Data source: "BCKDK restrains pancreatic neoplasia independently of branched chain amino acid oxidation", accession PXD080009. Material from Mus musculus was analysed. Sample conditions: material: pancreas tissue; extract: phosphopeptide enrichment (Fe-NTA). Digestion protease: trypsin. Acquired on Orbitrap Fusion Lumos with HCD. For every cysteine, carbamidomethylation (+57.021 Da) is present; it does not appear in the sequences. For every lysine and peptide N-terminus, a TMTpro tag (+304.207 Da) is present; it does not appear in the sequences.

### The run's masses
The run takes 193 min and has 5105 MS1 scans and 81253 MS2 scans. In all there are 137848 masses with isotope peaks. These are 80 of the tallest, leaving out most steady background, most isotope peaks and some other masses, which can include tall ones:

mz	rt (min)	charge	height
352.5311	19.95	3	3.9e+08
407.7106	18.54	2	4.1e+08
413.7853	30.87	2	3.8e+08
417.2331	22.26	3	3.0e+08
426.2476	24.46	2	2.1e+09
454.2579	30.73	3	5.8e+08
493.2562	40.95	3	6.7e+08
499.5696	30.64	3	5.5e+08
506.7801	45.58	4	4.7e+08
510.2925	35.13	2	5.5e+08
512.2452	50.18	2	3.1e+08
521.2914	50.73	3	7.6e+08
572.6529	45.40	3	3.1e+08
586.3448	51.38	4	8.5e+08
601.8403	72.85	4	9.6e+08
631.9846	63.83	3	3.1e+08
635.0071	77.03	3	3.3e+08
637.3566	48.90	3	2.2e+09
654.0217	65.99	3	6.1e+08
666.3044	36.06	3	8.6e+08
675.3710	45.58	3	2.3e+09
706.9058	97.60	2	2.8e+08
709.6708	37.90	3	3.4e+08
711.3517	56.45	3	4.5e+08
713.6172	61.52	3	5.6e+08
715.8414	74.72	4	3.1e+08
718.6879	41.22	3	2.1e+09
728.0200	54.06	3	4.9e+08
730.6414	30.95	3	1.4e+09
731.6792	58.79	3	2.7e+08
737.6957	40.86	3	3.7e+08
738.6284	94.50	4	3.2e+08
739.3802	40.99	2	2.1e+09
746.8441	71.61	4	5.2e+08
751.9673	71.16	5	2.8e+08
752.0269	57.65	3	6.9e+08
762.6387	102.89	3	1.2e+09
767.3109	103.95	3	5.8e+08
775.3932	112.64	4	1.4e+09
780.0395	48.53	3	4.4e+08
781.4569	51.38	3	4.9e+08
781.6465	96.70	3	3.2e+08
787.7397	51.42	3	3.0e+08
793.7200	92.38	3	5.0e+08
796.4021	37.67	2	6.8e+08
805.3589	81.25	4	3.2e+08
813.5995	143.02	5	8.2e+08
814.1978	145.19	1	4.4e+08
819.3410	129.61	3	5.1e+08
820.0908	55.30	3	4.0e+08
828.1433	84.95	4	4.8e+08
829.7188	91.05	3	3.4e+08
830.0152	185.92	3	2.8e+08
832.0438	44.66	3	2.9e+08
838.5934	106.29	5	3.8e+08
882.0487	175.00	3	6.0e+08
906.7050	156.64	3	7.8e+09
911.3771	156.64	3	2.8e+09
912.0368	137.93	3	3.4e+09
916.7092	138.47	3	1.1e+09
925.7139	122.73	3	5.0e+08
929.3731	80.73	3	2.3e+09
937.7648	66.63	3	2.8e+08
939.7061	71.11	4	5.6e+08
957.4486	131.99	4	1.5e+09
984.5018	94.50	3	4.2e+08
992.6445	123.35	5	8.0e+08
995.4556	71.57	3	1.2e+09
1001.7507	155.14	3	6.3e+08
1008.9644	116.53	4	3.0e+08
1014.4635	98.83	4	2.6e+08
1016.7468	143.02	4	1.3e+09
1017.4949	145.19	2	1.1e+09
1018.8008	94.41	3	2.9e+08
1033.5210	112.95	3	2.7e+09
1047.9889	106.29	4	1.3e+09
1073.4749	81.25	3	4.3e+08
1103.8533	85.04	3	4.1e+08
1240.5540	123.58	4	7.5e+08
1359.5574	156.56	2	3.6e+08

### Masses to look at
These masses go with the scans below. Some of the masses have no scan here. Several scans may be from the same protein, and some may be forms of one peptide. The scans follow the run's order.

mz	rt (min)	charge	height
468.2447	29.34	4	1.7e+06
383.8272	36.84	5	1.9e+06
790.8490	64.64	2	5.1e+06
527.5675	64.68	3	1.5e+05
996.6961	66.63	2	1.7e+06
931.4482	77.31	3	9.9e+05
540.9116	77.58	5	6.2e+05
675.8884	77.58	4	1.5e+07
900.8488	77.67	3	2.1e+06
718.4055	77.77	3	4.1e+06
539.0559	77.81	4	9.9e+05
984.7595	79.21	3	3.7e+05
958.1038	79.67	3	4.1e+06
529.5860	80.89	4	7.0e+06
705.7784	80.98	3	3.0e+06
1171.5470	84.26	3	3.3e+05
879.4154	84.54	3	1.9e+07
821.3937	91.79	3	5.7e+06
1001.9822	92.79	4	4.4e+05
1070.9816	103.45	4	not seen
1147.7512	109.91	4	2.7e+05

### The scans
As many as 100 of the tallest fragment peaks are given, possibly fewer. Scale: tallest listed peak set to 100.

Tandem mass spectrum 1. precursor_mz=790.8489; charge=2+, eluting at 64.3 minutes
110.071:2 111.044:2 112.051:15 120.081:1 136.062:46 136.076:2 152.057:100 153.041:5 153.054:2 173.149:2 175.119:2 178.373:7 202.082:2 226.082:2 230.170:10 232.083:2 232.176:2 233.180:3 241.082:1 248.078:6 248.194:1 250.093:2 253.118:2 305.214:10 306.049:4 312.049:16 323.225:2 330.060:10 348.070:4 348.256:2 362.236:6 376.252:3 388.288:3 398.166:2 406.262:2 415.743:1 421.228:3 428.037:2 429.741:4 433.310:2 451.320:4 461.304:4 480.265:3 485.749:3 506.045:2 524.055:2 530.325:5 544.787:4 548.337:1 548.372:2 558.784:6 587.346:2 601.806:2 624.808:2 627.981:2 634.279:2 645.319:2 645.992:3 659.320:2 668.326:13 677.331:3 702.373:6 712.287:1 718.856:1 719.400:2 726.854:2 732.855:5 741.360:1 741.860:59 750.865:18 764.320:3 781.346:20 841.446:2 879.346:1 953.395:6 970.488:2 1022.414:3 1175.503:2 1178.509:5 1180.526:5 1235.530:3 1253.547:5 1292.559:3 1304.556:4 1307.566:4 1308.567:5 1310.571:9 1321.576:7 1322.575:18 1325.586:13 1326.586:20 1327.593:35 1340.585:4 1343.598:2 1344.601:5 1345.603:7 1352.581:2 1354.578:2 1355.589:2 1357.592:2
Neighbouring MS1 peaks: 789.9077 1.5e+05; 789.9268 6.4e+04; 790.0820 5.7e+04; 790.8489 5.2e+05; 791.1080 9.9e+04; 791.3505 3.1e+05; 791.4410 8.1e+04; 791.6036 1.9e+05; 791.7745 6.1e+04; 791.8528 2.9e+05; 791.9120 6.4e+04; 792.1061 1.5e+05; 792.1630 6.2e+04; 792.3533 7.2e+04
Fragment ions: {"253.118": "y2", "781.346": "y6", "953.395": "y8", "362.236": "b1", "461.304": "b2", "764.320": "y6-NH3", "879.346": "y7-NH3", "1022.414": "y9-H3PO4", "530.325": "b3-H3PO4", "587.346": "b4-H3PO4", "702.373": "b5-H3PO4", "429.741": "b6-H3PO4++", "558.784": "b8-H3PO4++", "1310.571": "b9-H2O", "659.320": "b10-H3PO4++", "433.310": "a2", "741.860": "precursor-H3PO4++", "120.081": "immonium F", "305.214": "whole tag"}
Candidate: GVS[Phospho]GDREENSF (firm, 99%)

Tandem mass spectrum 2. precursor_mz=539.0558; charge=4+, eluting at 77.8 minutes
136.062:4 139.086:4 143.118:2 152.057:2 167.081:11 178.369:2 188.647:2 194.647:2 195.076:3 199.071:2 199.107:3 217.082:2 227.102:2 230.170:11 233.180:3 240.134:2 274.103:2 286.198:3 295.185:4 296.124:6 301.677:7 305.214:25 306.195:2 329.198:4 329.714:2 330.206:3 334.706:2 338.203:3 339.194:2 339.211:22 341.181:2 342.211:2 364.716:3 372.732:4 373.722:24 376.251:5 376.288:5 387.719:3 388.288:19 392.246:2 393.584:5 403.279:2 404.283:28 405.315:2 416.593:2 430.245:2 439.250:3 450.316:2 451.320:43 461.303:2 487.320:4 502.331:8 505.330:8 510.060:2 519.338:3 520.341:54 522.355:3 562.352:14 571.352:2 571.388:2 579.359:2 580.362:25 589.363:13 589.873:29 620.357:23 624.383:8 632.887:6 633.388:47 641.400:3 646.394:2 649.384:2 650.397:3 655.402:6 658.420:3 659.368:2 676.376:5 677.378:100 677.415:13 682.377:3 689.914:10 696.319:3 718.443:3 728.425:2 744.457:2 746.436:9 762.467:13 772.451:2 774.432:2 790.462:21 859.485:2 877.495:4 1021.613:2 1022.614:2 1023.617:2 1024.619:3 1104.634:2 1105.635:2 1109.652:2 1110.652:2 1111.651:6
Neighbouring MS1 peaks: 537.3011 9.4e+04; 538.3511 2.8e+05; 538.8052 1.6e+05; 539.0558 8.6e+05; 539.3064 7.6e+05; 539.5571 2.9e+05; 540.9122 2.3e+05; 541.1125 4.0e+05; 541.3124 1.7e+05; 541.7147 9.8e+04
Fragment ions: {"451.320": "y1", "580.362": "y2", "677.415": "y3", "339.211": "y3++", "682.377": "y6++", "404.283": "b1", "505.330": "b2", "620.357": "b3", "677.378": "b4", "790.462": "b5", "877.495": "b6", "655.402": "b7++", "562.352": "y2-H2O", "330.206": "y3-H2O++", "746.436": "y4-H3PO4", "373.722": "y4-H3PO4++", "589.873": "y5-H3PO4++", "633.388": "y6-H3PO4++", "718.443": "y8-H3PO4++", "487.320": "b2-H2O", "659.368": "b4-H2O", "772.451": "b5-H2O", "859.485": "b6-H2O", "646.394": "b7-H2O++", "689.914": "b8-H3PO4++", "376.288": "a1", "649.384": "a4", "762.467": "a5", "199.071": "TD-H2O internal", "199.107": "PE-CO internal", "217.082": "TD internal", "227.102": "PE internal", "274.103": "TDG internal", "502.331": "SK-H2O internal", "520.341": "SK internal", "305.214": "whole tag"}
Candidate: VTDGISKS[Phospho]PEK (firm, 99%)

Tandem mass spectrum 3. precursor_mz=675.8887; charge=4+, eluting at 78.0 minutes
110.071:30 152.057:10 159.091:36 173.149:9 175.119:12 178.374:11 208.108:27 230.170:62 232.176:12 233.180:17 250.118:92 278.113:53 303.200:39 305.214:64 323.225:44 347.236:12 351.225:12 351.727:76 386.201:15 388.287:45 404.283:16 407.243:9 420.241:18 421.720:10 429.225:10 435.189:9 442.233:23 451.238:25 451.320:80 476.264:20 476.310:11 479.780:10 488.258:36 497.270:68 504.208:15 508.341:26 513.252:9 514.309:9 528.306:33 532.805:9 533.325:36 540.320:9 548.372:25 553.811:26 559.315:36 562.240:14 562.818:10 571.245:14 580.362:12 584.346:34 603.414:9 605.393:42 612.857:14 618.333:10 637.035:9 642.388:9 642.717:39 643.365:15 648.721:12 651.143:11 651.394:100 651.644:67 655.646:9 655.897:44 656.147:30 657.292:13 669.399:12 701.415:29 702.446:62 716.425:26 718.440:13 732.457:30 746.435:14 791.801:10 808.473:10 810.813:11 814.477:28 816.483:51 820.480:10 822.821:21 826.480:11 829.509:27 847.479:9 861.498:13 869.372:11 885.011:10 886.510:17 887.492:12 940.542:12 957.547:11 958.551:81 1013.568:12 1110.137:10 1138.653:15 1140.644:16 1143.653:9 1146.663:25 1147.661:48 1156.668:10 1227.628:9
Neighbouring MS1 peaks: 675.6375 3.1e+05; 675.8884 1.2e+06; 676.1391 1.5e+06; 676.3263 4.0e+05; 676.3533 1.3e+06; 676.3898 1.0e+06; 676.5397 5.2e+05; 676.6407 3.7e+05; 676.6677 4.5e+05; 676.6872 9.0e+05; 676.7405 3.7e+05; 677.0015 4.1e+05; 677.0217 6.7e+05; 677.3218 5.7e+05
Fragment ions: {"451.320": "y1", "580.362": "y2", "420.241": "b1", "476.310": "b3++", "584.346": "b5++", "612.857": "b6++", "669.399": "b7++", "746.435": "y4-H3PO4", "718.440": "y8-H3PO4++", "826.480": "y10-H3PO4++", "651.394": "precursor-H3PO4++++", "305.214": "whole tag", "651.644": "precursor-H3PO4++++ isotope"}
Candidate: DKVTDGISKS[Phospho]PEK (good, 85%); or DKVTDGIS[Phospho]KSPEK (speculative, 5%)
The peaks do not settle the modification site.

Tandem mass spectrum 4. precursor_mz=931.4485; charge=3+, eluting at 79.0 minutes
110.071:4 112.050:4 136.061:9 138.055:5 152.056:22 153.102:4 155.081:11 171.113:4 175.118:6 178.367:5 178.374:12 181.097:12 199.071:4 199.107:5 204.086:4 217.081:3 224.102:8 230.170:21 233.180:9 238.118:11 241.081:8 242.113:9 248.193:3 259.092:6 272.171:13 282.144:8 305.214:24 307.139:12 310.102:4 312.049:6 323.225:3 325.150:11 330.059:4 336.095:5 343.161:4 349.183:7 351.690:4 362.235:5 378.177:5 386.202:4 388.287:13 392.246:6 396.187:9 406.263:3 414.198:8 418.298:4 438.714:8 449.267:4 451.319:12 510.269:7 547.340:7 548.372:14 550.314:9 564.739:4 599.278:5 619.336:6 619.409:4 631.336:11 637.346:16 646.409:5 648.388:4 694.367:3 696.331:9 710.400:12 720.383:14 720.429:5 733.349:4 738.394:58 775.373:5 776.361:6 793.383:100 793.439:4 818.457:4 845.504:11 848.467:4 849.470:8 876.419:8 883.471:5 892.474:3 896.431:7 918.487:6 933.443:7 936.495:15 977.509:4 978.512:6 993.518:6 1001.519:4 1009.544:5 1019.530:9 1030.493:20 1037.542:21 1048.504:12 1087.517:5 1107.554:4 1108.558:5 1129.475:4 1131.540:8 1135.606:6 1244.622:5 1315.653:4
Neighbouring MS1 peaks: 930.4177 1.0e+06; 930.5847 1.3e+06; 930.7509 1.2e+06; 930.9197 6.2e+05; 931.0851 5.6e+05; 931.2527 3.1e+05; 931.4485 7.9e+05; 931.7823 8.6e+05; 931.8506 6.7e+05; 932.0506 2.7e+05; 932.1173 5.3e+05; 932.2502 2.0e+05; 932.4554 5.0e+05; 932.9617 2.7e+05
Fragment ions: {"175.118": "y1", "349.183": "y3", "599.278": "y5", "696.331": "y6", "793.383": "y7", "564.739": "y10++", "392.246": "b1", "449.267": "b2", "550.314": "b3", "637.346": "b4", "738.394": "b5", "936.495": "b7", "1037.542": "b8", "775.373": "y7-H2O", "776.361": "y7-NH3", "876.419": "y8-H3PO4", "438.714": "y8-H3PO4++", "933.443": "y9-H3PO4", "1030.493": "y10-H3PO4", "1131.540": "y11-H3PO4", "1244.622": "y12-H3PO4", "1315.653": "y13-H3PO4", "619.336": "b4-H2O", "720.383": "b5-H2O", "918.487": "b7-H2O", "1019.530": "b8-H2O", "710.400": "a5", "1009.544": "a8", "155.081": "PG internal", "171.113": "TP-CO internal", "181.097": "TP-H2O internal", "199.107": "TP internal", "224.102": "PGS-H2O internal", "242.113": "PGS internal", "282.144": "PPS internal", "336.095": "PGT[Phospho] internal", "343.161": "TPGS internal", "414.198": "PGSTA internal", "305.214": "whole tag"}
Candidate: SGTSTPTTPGSTAITPGT[Phospho]PPSYSSR (good, 95%)

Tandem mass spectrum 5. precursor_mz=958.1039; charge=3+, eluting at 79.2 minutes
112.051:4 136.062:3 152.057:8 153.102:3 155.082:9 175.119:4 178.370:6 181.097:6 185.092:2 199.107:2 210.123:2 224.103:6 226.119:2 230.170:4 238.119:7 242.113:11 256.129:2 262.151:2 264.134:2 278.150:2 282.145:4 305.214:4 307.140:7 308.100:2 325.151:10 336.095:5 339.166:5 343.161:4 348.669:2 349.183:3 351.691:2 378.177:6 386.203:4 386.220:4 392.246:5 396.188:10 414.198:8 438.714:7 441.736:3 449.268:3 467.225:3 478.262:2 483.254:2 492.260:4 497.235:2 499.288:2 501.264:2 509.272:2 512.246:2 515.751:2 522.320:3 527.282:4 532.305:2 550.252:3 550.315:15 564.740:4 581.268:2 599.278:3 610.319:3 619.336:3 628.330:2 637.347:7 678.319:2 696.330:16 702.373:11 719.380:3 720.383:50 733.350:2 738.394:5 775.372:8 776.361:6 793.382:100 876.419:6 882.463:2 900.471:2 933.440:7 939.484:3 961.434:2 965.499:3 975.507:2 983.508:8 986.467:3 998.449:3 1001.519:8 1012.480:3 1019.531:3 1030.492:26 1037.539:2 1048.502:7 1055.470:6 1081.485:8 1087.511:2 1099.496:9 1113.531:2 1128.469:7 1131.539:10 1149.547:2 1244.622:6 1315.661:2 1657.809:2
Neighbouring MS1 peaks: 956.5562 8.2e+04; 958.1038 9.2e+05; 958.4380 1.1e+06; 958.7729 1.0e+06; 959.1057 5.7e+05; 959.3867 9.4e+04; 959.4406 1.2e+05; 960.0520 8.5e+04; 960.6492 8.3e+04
Fragment ions: {"175.119": "y1", "262.151": "y2", "349.183": "y3", "512.246": "y4", "599.278": "y5", "696.330": "y6", "348.669": "y6++", "793.382": "y7", "1128.469": "y10", "564.740": "y10++", "392.246": "b1", "449.268": "b2", "550.315": "b3", "637.347": "b4", "738.394": "b5", "581.268": "y5-H2O", "678.319": "y6-H2O", "775.372": "y7-H2O", "776.361": "y7-NH3", "876.419": "y8-H3PO4", "438.714": "y8-H3PO4++", "933.440": "y9-H3PO4", "467.225": "y9-H3PO4++", "1030.492": "y10-H3PO4", "515.751": "y10-H3PO4++", "1131.539": "y11-H3PO4", "1244.622": "y12-H3PO4", "1315.661": "y13-H3PO4", "1657.809": "y17-H3PO4", "532.305": "b3-H2O", "619.336": "b4-H2O", "720.383": "b5-H2O", "998.449": "b7-H2O", "1019.531": "b8-H3PO4", "1099.496": "b8-H2O", "522.320": "a3", "155.082": "PG internal", "181.097": "TP-H2O internal", "185.092": "PS internal", "199.107": "TP internal", "224.103": "PGS-H2O internal", "238.119": "TPG-H2O internal", "242.113": "PGS internal", "256.129": "TPG internal", "264.134": "PPS-H2O internal", "282.145": "PPS internal", "336.095": "PGT[Phospho] internal", "343.161": "TPGS internal", "414.198": "PGSTA internal", "527.282": "PGSTAI internal", "305.214": "whole tag"}
Candidate: SGTSTPT[Phospho]TPGSTAITPGT[Phospho]PPSYSSR (speculative, 30%); or SGTST[Phospho]PTTPGSTAITPGT[Phospho]PPSYSSR (speculative, 30%); or SGTSTPTT[Phospho]PGSTAITPGT[Phospho]PPSYSSR (speculative, 25%); or SGTSTPTTPGS[Phospho]TAITPGT[Phospho]PPSYSSR (speculative, 10%)
The peaks do not settle the modification site.

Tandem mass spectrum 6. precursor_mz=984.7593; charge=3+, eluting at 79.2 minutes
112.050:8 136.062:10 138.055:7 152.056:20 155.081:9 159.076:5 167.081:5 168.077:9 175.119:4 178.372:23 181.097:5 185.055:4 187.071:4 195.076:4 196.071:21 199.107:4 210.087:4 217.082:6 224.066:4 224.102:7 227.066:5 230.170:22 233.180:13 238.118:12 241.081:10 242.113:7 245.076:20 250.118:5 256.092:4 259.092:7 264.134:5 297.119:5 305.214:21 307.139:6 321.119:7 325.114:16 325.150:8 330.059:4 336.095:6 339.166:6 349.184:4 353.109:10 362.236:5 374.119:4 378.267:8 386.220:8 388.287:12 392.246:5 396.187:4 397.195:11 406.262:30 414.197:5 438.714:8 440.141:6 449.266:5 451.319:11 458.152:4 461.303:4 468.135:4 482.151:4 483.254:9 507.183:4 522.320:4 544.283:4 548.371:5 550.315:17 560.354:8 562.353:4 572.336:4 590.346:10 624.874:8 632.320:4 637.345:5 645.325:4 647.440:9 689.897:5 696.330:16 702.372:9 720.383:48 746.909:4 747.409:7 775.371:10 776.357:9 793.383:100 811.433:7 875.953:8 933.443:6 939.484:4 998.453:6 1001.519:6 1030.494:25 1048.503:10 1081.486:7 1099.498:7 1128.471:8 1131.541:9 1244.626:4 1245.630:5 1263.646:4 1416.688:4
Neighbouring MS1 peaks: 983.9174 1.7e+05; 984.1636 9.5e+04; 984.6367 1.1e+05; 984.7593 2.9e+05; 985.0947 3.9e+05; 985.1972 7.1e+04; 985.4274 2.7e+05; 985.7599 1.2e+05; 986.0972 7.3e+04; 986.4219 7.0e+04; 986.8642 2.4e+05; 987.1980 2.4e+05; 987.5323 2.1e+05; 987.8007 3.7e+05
Against scan 4, this peptide measures about 159.93 Da heavier. The peaks in common include scan 4's b1, b2, b3, b4, y1, y3, y6 and y7.
Fragment ions: {"175.119": "y1", "349.184": "y3", "696.330": "y6", "793.383": "y7", "397.195": "y7++", "1128.471": "y10", "392.246": "b1", "449.266": "b2", "550.315": "b3", "637.345": "b4", "775.371": "y7-H2O", "776.357": "y7-NH3", "438.714": "y8-H3PO4++", "933.443": "y9-H3PO4", "1030.494": "y10-H3PO4", "1131.541": "y11-H3PO4", "1244.626": "y12-H3PO4", "720.383": "b5-H3PO4", "998.453": "b7-H2O", "1099.498": "b8-H3PO4", "522.320": "a3", "224.102": "PGS-H2O internal", "242.113": "PGS internal", "336.095": "T[Phospho]PG internal", "414.197": "PGSTA internal", "305.214": "whole tag", "1245.630": "y12-H3PO4 isotope"}
Candidate: SGTST[Phospho]PTT[Phospho]PGSTAITPGT[Phospho]PPSYSSR (tentative, 60%); or SGTST[Phospho]PT[Phospho]TPGSTAITPGT[Phospho]PPSYSSR (speculative, 30%)
The peaks do not settle the modification site.

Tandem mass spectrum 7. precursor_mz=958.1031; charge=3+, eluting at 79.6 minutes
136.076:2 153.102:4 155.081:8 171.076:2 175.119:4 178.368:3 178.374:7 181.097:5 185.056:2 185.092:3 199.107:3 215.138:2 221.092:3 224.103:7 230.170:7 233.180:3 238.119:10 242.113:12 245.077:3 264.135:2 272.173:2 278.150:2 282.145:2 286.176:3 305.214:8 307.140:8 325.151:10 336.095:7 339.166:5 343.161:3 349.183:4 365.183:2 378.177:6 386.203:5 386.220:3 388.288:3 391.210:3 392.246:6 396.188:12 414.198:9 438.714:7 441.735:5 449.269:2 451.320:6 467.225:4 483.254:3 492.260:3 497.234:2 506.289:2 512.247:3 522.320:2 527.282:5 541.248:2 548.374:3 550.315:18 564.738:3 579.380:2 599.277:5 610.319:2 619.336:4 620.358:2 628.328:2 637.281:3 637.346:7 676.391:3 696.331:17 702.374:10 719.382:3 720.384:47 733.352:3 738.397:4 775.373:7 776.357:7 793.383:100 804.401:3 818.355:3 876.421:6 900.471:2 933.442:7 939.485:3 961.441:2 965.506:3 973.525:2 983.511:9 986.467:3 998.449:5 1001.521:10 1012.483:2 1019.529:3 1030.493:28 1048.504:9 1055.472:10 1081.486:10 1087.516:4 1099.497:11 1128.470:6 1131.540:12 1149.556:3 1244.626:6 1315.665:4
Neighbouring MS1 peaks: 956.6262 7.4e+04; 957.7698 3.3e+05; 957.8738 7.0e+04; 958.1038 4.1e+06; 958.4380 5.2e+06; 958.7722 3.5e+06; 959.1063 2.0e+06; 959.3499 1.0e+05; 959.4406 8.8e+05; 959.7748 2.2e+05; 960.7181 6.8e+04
Relative to scan 4, the neutral mass is about 79.96 Da heavier. The peaks in common include scan 4's b3, b4, y1, y3, y5, y6, y7 and y10++. Shifted by that mass: that scan's b5 to 818.355.
Fragment ions: {"175.119": "y1", "349.183": "y3", "512.247": "y4", "599.277": "y5", "696.331": "y6", "793.383": "y7", "1128.470": "y10", "564.738": "y10++", "392.246": "b1", "449.269": "b2", "550.315": "b3", "637.346": "b4", "818.355": "b5", "775.373": "y7-H2O", "776.357": "y7-NH3", "876.421": "y8-H3PO4", "438.714": "y8-H3PO4++", "933.442": "y9-H3PO4", "467.225": "y9-H3PO4++", "1030.493": "y10-H3PO4", "1131.540": "y11-H3PO4", "1244.626": "y12-H3PO4", "1315.665": "y13-H3PO4", "619.336": "b4-H2O", "720.384": "b5-H3PO4", "998.449": "b7-H2O", "1019.529": "b8-H3PO4", "1099.497": "b8-H2O", "522.320": "a3", "155.081": "PG internal", "181.097": "PT-H2O internal", "185.092": "PS internal", "199.107": "PT internal", "215.138": "IT internal", "224.103": "PGS-H2O internal", "242.113": "PGS internal", "264.135": "PPS-H2O internal", "282.145": "PPS internal", "286.176": "TAI internal", "336.095": "PGT[Phospho] internal", "343.161": "TPGS internal", "414.198": "PGSTA internal", "527.282": "PGSTAI internal", "136.076": "immonium Y", "305.214": "whole tag"}
Candidate: SGTST[Phospho]PTTPGSTAITPGT[Phospho]PPSYSSR (fair, 80%); or SGTSTPTT[Phospho]PGSTAITPGT[Phospho]PPSYSSR (speculative, 5%); or SGTSTPT[Phospho]TPGSTAITPGT[Phospho]PPSYSSR (speculative, 5%)
The peaks do not settle the modification site.

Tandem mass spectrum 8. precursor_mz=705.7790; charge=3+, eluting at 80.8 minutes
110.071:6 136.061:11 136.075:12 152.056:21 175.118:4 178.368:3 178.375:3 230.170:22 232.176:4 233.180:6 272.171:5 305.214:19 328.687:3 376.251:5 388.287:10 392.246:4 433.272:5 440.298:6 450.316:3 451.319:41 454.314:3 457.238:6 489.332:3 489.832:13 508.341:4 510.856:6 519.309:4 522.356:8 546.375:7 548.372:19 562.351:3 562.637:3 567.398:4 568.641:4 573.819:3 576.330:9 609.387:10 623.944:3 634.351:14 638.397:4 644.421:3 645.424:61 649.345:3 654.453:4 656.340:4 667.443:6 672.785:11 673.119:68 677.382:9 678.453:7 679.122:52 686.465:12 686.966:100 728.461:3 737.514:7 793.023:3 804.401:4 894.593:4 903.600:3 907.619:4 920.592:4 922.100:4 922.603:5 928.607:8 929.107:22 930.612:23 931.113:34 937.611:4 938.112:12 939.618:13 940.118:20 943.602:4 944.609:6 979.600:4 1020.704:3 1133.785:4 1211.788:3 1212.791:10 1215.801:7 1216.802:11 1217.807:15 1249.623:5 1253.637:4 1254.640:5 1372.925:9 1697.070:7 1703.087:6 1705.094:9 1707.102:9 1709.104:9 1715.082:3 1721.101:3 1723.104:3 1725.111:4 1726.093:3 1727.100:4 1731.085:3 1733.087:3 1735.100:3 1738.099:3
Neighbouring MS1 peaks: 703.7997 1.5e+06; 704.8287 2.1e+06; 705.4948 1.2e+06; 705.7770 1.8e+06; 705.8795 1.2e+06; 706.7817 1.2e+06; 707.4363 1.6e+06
Fragment ions: {"451.319": "y1", "548.372": "y2", "645.424": "y3", "737.514": "b1", "907.619": "b3", "454.314": "b3++", "1020.704": "b4", "510.856": "b4++", "1133.785": "b5", "567.398": "b5++", "728.461": "y4-H3PO4", "1372.925": "b7-H3PO4", "686.966": "b7-H3PO4++", "673.119": "precursor-H3PO4+++", "305.214": "whole tag"}
Candidate: KVAIIRT[Phospho]PPK (firm, 99%)

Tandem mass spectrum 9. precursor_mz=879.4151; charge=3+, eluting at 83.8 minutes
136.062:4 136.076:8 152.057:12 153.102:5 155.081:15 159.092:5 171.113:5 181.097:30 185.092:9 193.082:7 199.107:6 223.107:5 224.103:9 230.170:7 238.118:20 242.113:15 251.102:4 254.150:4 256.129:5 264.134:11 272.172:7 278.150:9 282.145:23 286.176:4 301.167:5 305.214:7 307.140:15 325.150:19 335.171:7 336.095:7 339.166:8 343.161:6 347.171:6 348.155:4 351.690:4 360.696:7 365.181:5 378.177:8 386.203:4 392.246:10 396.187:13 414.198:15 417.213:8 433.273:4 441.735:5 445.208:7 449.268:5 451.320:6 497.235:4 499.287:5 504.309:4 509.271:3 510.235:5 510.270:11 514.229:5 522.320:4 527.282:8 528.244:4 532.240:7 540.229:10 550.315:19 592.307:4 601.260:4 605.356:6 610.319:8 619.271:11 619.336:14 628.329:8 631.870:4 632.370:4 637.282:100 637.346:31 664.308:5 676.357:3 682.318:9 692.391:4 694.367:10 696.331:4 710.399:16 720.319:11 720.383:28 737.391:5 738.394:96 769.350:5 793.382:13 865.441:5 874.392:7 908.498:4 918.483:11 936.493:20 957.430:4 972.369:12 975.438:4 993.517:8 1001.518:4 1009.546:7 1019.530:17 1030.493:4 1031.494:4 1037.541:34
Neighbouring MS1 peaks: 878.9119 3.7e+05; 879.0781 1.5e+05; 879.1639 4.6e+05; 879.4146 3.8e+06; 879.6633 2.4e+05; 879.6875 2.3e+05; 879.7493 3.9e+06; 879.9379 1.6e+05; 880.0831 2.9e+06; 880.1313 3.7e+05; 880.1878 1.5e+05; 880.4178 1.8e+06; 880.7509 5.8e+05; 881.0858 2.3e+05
Against scan 4, this peptide measures about 156.10 Da lighter. Shared peaks include that scan's b1, b2, b3, b4, b5, b7 and b8. Shifted by that mass: scan 4's y3 to 193.082 (y2 here), y6 to 540.229 (y5 here), y7 to 637.282 (y6 here).
Fragment ions: {"193.082": "y2", "540.229": "y5", "637.282": "y6", "972.369": "y9", "392.246": "b1", "449.268": "b2", "550.315": "b3", "637.346": "b4", "738.394": "b5", "936.493": "b7", "1037.541": "b8", "619.271": "y6-H2O", "720.319": "y7-H3PO4", "874.392": "y9-H3PO4", "975.438": "y10-H3PO4", "619.336": "b4-H2O", "720.383": "b5-H2O", "918.483": "b7-H2O", "1019.530": "b8-H2O", "522.320": "a3", "710.399": "a5", "908.498": "a7", "1009.546": "a8", "155.081": "PG internal", "171.113": "TP-CO internal", "181.097": "TP-H2O internal", "185.092": "PS internal", "199.107": "TP internal", "223.107": "SY-CO internal", "224.103": "PGS-H2O internal", "238.118": "TPG-H2O internal", "242.113": "PGS internal", "251.102": "SY internal", "256.129": "TPG internal", "264.134": "PPS-H2O internal", "282.145": "PPS internal", "286.176": "TAI internal", "336.095": "PGT[Phospho] internal", "343.161": "TPGS internal", "348.155": "PSY internal", "414.198": "PGSTA internal", "445.208": "PPSY internal", "527.282": "PGSTAI internal", "532.240": "PPSYS internal", "136.076": "immonium Y", "305.214": "whole tag"}
Candidate: SGTSTPTTPGSTAITPGT[Phospho]PPSYSS (good, 90%); or SGTSTPTTPGSTAIT[Phospho]PGTPPSYSS (speculative, 5%)
The peaks do not settle the modification site.

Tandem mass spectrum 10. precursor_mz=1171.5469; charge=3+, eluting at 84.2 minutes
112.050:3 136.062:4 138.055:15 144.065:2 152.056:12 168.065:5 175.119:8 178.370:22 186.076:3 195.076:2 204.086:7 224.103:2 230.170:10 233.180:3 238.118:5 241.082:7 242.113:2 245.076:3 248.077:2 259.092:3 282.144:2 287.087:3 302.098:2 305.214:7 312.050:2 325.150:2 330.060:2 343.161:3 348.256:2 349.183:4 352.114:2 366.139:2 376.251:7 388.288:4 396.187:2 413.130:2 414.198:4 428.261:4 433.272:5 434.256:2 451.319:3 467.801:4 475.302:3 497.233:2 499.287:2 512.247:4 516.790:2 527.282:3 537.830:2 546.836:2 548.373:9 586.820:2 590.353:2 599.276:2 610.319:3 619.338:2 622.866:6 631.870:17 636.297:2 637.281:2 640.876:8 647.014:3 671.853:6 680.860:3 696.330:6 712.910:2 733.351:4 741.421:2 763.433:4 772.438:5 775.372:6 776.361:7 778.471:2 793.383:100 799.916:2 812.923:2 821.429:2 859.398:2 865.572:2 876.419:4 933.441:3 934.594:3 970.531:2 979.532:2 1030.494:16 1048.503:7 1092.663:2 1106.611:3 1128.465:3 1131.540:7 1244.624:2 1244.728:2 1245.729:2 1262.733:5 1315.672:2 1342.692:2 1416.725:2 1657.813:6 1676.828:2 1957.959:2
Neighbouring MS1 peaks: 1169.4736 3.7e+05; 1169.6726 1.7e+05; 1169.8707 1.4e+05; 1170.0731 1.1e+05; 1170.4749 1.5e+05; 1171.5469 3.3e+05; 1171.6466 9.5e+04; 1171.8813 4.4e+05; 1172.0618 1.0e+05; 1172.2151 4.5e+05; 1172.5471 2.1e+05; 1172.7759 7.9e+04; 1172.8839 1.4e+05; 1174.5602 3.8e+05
Against scan 4, this peptide measures about 720.30 Da heavier. Shared peaks include that scan's y1, y3, y5, y6 and y7.
Fragment ions: {"175.119": "y1", "349.183": "y3", "512.247": "y4", "599.276": "y5", "696.330": "y6", "793.383": "y7", "1128.465": "y10", "376.251": "b1", "433.272": "b2", "865.572": "b3", "516.790": "b4++", "775.372": "y7-H2O", "776.361": "y7-NH3", "876.419": "y8-H3PO4", "933.441": "y9-H3PO4", "1030.494": "y10-H3PO4", "1131.540": "y11-H3PO4", "1244.624": "y12-H3PO4", "1315.672": "y13-H3PO4", "1657.813": "y17-H3PO4", "934.594": "b4-H3PO4", "467.801": "b4-H3PO4++", "1092.663": "b6-H3PO4", "546.836": "b6-H3PO4++", "586.820": "b6-H2O++", "680.860": "b8-H3PO4++", "348.256": "a1", "224.103": "PGS-H2O internal", "242.113": "PGS internal", "282.144": "PPS internal", "343.161": "TPGS internal", "414.198": "PGSTA internal", "527.282": "PGSTAI internal", "305.214": "whole tag"}
Candidate: AGKS[Phospho]GTS[Phospho]TPTTPGSTAITPGT[Phospho]PPSYSSR (good, 90%)

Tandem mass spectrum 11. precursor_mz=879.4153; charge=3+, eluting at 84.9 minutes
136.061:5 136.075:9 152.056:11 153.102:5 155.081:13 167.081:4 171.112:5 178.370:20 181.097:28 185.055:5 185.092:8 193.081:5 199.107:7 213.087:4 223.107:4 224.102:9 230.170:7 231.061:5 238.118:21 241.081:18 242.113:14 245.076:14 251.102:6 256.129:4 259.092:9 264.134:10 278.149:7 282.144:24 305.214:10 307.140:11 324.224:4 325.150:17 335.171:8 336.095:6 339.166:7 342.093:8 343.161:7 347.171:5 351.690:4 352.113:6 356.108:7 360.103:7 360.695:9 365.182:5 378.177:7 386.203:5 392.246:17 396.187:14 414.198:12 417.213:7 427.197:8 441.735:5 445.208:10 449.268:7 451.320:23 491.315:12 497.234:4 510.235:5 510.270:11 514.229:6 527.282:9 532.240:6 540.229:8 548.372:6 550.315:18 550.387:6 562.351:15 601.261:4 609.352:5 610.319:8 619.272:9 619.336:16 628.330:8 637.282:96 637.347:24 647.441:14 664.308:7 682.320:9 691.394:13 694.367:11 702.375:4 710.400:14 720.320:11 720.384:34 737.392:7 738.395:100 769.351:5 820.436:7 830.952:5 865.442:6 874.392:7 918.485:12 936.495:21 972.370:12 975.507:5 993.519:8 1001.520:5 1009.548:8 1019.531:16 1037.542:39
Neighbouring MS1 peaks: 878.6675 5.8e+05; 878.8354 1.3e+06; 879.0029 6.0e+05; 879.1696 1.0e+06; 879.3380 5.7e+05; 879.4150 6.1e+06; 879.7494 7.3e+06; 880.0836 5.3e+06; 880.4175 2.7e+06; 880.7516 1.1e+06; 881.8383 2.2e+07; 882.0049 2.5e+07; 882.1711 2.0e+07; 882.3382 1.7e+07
The same precursor as scan 9. Shared peaks include scan 9's b4, b5, b7, b8, y2, y5, y6 and y9.
Fragment ions: {"193.081": "y2", "540.229": "y5", "637.282": "y6", "972.370": "y9", "392.246": "b1", "449.268": "b2", "550.315": "b3", "637.347": "b4", "738.395": "b5", "936.495": "b7", "1037.542": "b8", "619.272": "y6-H2O", "720.320": "y7-H3PO4", "874.392": "y9-H3PO4", "619.336": "b4-H2O", "720.384": "b5-H2O", "918.485": "b7-H2O", "1019.531": "b8-H2O", "609.352": "a4", "710.400": "a5", "1009.548": "a8", "224.102": "PGS-H2O internal", "238.118": "TPG-H2O internal", "242.113": "PGS internal", "256.129": "TPG internal", "264.134": "PPS-H2O internal", "282.144": "PPS internal", "336.095": "PGT[Phospho] internal", "343.161": "TPGS internal", "414.198": "PGSTA internal", "445.208": "PPSY internal", "527.282": "PGSTAI internal", "532.240": "PPSYS internal", "136.075": "immonium Y", "305.214": "whole tag"}
Candidate: SGTSTPTTPGSTAITPGT[Phospho]PPSYSS (fair, 70%); or SGTSTPTTPGSTAIT[Phospho]PGTPPSYSS (speculative, 20%); or SGTSTPTTPGS[Phospho]TAITPGTPPSYSS (speculative, 5%)
The peaks do not settle the modification site.

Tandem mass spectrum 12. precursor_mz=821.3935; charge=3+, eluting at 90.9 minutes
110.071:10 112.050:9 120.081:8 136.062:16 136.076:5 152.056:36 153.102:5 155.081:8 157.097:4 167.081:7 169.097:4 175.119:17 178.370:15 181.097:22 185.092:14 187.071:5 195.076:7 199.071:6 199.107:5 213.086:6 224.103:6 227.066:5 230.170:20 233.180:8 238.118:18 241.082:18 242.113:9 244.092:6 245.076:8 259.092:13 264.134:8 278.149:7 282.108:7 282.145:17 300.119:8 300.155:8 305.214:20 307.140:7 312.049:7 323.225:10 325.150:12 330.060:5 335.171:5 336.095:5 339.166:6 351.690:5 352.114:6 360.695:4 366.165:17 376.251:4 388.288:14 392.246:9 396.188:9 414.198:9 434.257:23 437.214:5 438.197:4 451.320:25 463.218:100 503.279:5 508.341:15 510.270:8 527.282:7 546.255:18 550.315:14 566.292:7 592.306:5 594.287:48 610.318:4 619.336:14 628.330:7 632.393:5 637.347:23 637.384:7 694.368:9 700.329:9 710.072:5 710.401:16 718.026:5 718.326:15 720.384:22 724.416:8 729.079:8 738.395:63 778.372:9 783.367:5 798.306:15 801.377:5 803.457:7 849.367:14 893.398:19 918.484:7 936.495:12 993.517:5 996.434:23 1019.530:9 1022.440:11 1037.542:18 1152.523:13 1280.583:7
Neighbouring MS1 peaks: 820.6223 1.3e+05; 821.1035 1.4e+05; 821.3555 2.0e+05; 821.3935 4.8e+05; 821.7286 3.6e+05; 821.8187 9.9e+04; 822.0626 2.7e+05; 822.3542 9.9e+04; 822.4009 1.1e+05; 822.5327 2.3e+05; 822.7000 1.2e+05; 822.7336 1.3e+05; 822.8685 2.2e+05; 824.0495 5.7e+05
Against scan 9, this peptide measures about 174.06 Da lighter. Recurring here: that scan's b1, b3, b4, b5, b7 and b8. Shifted by that mass: scan 9's y5 to 366.165 (y3 here), y6 to 463.218 (y4 here), y9 to 798.306 (y7 here).
Fragment ions: {"366.165": "y3", "463.218": "y4", "798.306": "y7", "392.246": "b1", "550.315": "b3", "637.347": "b4", "738.395": "b5", "936.495": "b7", "1037.542": "b8", "546.255": "y5-H3PO4", "700.329": "y7-H3PO4", "801.377": "y8-H3PO4", "619.336": "b4-H2O", "720.384": "b5-H2O", "918.484": "b7-H2O", "1019.530": "b8-H2O", "710.401": "a5", "224.103": "PGS-H2O internal", "242.113": "PGS internal", "264.134": "PPS-H2O internal", "282.145": "PPS internal", "300.155": "TPT internal", "336.095": "PGT[Phospho] internal", "414.198": "PGSTA internal", "527.282": "PGSTAI internal", "136.076": "immonium Y", "305.214": "whole tag"}
Candidate: SGTSTPTTPGSTAITPGT[Phospho]PPSY (good, 95%)

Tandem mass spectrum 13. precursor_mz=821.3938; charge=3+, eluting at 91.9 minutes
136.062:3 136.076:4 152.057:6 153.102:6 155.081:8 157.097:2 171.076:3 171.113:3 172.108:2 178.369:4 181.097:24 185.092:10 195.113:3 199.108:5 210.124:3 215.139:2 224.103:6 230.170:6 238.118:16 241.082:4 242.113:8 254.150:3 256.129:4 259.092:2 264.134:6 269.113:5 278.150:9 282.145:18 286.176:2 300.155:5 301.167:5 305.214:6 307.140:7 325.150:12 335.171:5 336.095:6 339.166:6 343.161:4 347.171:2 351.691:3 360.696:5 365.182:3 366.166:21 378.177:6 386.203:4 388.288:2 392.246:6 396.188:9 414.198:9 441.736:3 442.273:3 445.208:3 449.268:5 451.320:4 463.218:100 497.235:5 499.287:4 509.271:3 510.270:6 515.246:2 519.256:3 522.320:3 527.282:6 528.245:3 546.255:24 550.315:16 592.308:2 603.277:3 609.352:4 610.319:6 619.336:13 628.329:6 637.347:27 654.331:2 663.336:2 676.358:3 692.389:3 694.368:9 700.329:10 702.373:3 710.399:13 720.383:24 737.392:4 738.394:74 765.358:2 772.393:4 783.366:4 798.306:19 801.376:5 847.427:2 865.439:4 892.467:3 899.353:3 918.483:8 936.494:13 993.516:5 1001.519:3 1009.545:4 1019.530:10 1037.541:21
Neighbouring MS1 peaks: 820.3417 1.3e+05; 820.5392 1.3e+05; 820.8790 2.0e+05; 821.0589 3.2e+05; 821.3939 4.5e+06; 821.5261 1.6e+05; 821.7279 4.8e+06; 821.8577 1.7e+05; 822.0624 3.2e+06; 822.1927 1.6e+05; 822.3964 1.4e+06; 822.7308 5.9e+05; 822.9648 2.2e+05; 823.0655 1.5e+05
Same precursor as scan 12. Recurring here: scan 12's b3, b4, b5, b7, b8, y3, y4 and y7.
Fragment ions: {"269.113": "y2", "366.166": "y3", "463.218": "y4", "798.306": "y7", "899.353": "y8", "392.246": "b1", "449.268": "b2", "550.315": "b3", "637.347": "b4", "738.394": "b5", "936.494": "b7", "1037.541": "b8", "445.208": "y4-H2O", "546.255": "y5-H3PO4", "603.277": "y6-H3PO4", "700.329": "y7-H3PO4", "801.376": "y8-H3PO4", "619.336": "b4-H2O", "720.383": "b5-H2O", "918.483": "b7-H2O", "1019.530": "b8-H2O", "522.320": "a3", "609.352": "a4", "710.399": "a5", "1009.545": "a8", "155.081": "PG internal", "157.097": "PS-CO internal", "171.113": "TP-CO internal", "181.097": "TP-H2O internal", "185.092": "PS internal", "195.113": "PP internal", "199.108": "TP internal", "215.139": "IT internal", "224.103": "PGS-H2O internal", "238.118": "TPG-H2O internal", "242.113": "PGS internal", "256.129": "TPG internal", "264.134": "PPS-H2O internal", "282.145": "PPS internal", "286.176": "TAI internal", "300.155": "TPT internal", "336.095": "PGT[Phospho] internal", "343.161": "TPGS internal", "414.198": "PGSTA internal", "527.282": "PGSTAI internal", "136.076": "immonium Y", "305.214": "whole tag"}
Candidate: SGTSTPTTPGSTAITPGT[Phospho]PPSY (firm, 98%)

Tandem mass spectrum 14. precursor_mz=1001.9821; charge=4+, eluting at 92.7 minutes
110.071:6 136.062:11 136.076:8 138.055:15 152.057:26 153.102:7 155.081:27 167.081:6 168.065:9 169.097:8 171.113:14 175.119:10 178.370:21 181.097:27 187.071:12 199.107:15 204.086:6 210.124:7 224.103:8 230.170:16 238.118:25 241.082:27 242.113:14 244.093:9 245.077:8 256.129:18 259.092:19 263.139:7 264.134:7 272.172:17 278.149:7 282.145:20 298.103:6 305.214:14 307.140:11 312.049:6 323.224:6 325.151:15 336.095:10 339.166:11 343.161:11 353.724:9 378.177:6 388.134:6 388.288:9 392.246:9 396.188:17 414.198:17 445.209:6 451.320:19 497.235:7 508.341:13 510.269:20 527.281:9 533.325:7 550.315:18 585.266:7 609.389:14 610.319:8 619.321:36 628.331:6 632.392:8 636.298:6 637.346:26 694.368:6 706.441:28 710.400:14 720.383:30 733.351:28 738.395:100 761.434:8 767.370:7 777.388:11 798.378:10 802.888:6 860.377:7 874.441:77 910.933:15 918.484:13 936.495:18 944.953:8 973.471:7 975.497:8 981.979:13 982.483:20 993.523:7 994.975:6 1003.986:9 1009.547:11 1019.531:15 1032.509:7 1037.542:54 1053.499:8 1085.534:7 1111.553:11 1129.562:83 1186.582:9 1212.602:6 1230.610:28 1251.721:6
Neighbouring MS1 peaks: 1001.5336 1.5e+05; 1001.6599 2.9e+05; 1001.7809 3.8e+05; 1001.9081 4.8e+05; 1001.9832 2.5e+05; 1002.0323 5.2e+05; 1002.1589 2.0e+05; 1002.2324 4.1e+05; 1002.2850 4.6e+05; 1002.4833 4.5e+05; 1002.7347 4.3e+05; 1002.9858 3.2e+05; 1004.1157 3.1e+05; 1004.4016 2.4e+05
Fragment ions: {"175.119": "y1", "272.172": "y2", "619.321": "y5", "777.388": "y7", "874.441": "y8", "975.497": "y9", "1032.509": "y10", "1129.562": "y11", "1230.610": "y12", "392.246": "b1", "550.315": "b3", "637.346": "b4", "738.395": "b5", "936.495": "b7", "1037.542": "b8", "1111.553": "y11-H2O", "1212.602": "y12-H2O", "720.383": "b5-H2O", "918.484": "b7-H2O", "1019.531": "b8-H2O", "710.400": "a5", "1009.547": "a8", "224.103": "PGS-H2O internal", "238.118": "TPG-H2O internal", "242.113": "PGS internal", "256.129": "TPG internal", "264.134": "PPS-H2O internal", "282.145": "PPS internal", "336.095": "T[Phospho]PG internal", "343.161": "TPGS internal", "414.198": "PGSTA internal", "445.209": "PPSY internal", "527.281": "PGSTAI internal", "136.076": "immonium Y", "305.214": "whole tag"}
Candidate: SGTSTPTTPGSTAIT[Phospho]PGTPPSYSSRTPGTPGTPSYPR via the M+1 peak (speculative, 20%); or SGTSTPTTPGS[Phospho]TAITPGTPPSYSSRTPGTPGTPSYPR via the M+1 peak (speculative, 15%); or SGTSTPTTPGSTAITPGT[Phospho]PPSYSSRTPGTPGTPSYPR via the M+1 peak (speculative, 15%); or SGTSTPTTPGST[Phospho]AITPGTPPSYSSRTPGTPGTPSYPR via the M+1 peak (speculative, 5%); or none of these (tentative, 45%)
The peaks do not settle the modification site.

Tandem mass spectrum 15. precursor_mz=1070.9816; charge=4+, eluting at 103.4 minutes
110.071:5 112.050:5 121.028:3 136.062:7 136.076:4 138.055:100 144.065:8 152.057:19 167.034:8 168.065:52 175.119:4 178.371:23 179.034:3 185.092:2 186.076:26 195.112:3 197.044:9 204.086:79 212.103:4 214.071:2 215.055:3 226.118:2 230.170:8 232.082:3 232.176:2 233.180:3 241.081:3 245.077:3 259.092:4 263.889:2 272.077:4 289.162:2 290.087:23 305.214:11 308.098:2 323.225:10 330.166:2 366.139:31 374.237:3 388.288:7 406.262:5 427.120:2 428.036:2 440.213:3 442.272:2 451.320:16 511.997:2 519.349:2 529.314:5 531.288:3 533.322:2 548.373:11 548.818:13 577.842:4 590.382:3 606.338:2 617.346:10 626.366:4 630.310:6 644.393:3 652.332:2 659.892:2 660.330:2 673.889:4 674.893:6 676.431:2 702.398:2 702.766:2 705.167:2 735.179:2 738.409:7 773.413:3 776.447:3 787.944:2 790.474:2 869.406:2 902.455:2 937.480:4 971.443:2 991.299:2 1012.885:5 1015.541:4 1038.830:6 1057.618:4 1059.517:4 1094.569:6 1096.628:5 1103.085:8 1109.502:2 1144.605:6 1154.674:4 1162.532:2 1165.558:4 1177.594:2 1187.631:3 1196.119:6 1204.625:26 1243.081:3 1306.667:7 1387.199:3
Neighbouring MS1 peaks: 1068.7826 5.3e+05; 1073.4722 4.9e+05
Fragment ions: {"175.119": "y1", "289.162": "y2", "531.288": "y4", "660.330": "y5", "773.413": "y6", "902.455": "y7", "1015.541": "y8", "1187.631": "y10", "406.262": "b1", "519.349": "b2", "590.382": "b3", "776.447": "b5", "138.055": "ox HexNAc fragment", "144.065": "ox HexNAc fragment", "168.065": "ox HexNAc-2H2O", "186.076": "ox HexNAc-H2O", "204.086": "ox HexNAc", "290.087": "ox NeuGc-H2O", "308.098": "ox NeuGc", "366.139": "ox HexHexNAc", "1103.085": "Y0++", "1204.625": "Y1++", "1387.199": "Y3++", "241.081": "EE-H2O internal", "259.092": "EE internal", "305.214": "whole tag"}
Candidate: TLAGEN[Glycan:HexNAc4Hex4NeuGc2]QTALEIEELNR via the M+1 peak (good, 90%)

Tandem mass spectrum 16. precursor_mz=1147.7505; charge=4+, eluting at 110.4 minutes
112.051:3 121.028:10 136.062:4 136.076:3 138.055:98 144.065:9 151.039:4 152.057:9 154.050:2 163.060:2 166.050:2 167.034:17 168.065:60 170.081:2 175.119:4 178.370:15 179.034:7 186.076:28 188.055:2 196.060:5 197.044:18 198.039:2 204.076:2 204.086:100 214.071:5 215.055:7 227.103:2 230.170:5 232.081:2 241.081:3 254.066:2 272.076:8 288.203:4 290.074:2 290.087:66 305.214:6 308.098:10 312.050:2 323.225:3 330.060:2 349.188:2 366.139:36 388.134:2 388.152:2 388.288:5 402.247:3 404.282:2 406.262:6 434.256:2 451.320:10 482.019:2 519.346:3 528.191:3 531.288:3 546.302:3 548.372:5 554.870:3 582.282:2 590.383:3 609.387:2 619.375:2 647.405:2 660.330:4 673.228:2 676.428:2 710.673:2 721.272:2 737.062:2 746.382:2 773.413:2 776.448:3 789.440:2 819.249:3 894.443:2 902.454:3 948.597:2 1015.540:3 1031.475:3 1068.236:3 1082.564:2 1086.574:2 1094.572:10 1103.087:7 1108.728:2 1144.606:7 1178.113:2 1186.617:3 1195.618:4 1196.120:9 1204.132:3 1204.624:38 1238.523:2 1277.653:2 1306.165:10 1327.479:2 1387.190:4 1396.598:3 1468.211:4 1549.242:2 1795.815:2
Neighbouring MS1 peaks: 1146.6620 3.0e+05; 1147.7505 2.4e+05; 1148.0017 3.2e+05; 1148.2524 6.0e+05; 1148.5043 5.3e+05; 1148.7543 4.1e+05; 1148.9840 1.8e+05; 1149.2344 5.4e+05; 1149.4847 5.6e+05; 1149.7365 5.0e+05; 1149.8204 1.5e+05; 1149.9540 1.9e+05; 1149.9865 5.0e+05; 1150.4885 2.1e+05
Fragment ions: {"175.119": "y1", "402.247": "y3", "531.288": "y4", "660.330": "y5", "773.413": "y6", "902.454": "y7", "1015.540": "y8", "1086.574": "y9", "406.262": "b1", "519.346": "b2", "590.383": "b3", "647.405": "b4", "776.448": "b5", "138.055": "ox HexNAc fragment", "144.065": "ox HexNAc fragment", "168.065": "ox HexNAc-2H2O", "186.076": "ox HexNAc-H2O", "204.086": "ox HexNAc", "290.087": "ox NeuGc-H2O", "308.098": "ox NeuGc", "366.139": "ox HexHexNAc", "528.191": "ox Hex2HexNAc", "1103.087": "Y0++", "1204.624": "Y1++", "1277.653": "Y1+Fuc++", "1306.165": "Y2++", "1387.190": "Y3++", "1468.211": "Y4++", "1549.242": "Y5++", "305.214": "whole tag"}
Candidate: TLAGEN[Glycan:HexNAc4Hex5Fuc1NeuGc2]QTALEIEELNR (good, 90%)

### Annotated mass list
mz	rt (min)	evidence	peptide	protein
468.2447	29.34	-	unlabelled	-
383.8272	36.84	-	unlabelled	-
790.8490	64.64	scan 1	GVS[Phospho]GDREENSF	Map2
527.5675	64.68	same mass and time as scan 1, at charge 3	GVS[Phospho]GDREENSF	Map2
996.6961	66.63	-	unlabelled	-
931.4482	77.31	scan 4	SGTSTPTTPGSTAITPGT[Phospho]PPSYSSR	Map2
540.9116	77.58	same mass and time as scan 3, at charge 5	DKVTDGISKS[Phospho]PEK (site uncertain)	Map2
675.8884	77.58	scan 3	DKVTDGISKS[Phospho]PEK (site uncertain)	Map2
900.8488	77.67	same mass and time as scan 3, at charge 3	DKVTDGISKS[Phospho]PEK (site uncertain)	Map2
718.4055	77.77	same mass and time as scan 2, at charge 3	VTDGISKS[Phospho]PEK	Map2
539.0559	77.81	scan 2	VTDGISKS[Phospho]PEK	Map2
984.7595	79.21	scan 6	SGTST[Phospho]PTT[Phospho]PGSTAITPGT[Phospho]PPSYSSR (site uncertain)	Map2
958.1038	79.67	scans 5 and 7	SGTST[Phospho]PTTPGSTAITPGT[Phospho]PPSYSSR (site uncertain)	Map2
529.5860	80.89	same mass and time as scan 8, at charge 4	KVAIIRT[Phospho]PPK	Map2
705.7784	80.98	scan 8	KVAIIRT[Phospho]PPK	Map2
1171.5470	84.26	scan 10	AGKS[Phospho]GTS[Phospho]TPTTPGSTAITPGT[Phospho]PPSYSSR	Map2
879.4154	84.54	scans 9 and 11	SGTSTPTTPGSTAITPGT[Phospho]PPSYSS (site uncertain)	Map2
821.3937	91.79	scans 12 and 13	SGTSTPTTPGSTAITPGT[Phospho]PPSY	Map2
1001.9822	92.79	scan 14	SGTSTPTTPGSTAIT[Phospho]PGTPPSYSSRTPGTPGTPSYPR via the M+1 peak (only a guess)	Map2, if the peptide is right
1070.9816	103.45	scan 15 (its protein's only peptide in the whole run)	TLAGEN[Glycan:HexNAc4Hex4NeuGc2]QTALEIEELNR via the M+1 peak	Lamc1 (rests on one peptide)
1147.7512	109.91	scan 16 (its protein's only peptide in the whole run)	TLAGEN[Glycan:HexNAc4Hex5Fuc1NeuGc2]QTALEIEELNR	Lamc1 (rests on one peptide)

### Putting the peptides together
- Scans 1, 2, 3, 4, 5, 6, 7, 8, 9, 10, 11, 12 and 13: 8 peptides of Microtubule-associated protein 2 (Map2, P20357). These scans cover residues 1530-1542, 1558-1568, 1589-1616 and 1644-1653 of its 1828 residues. Scan 14 may belong here too.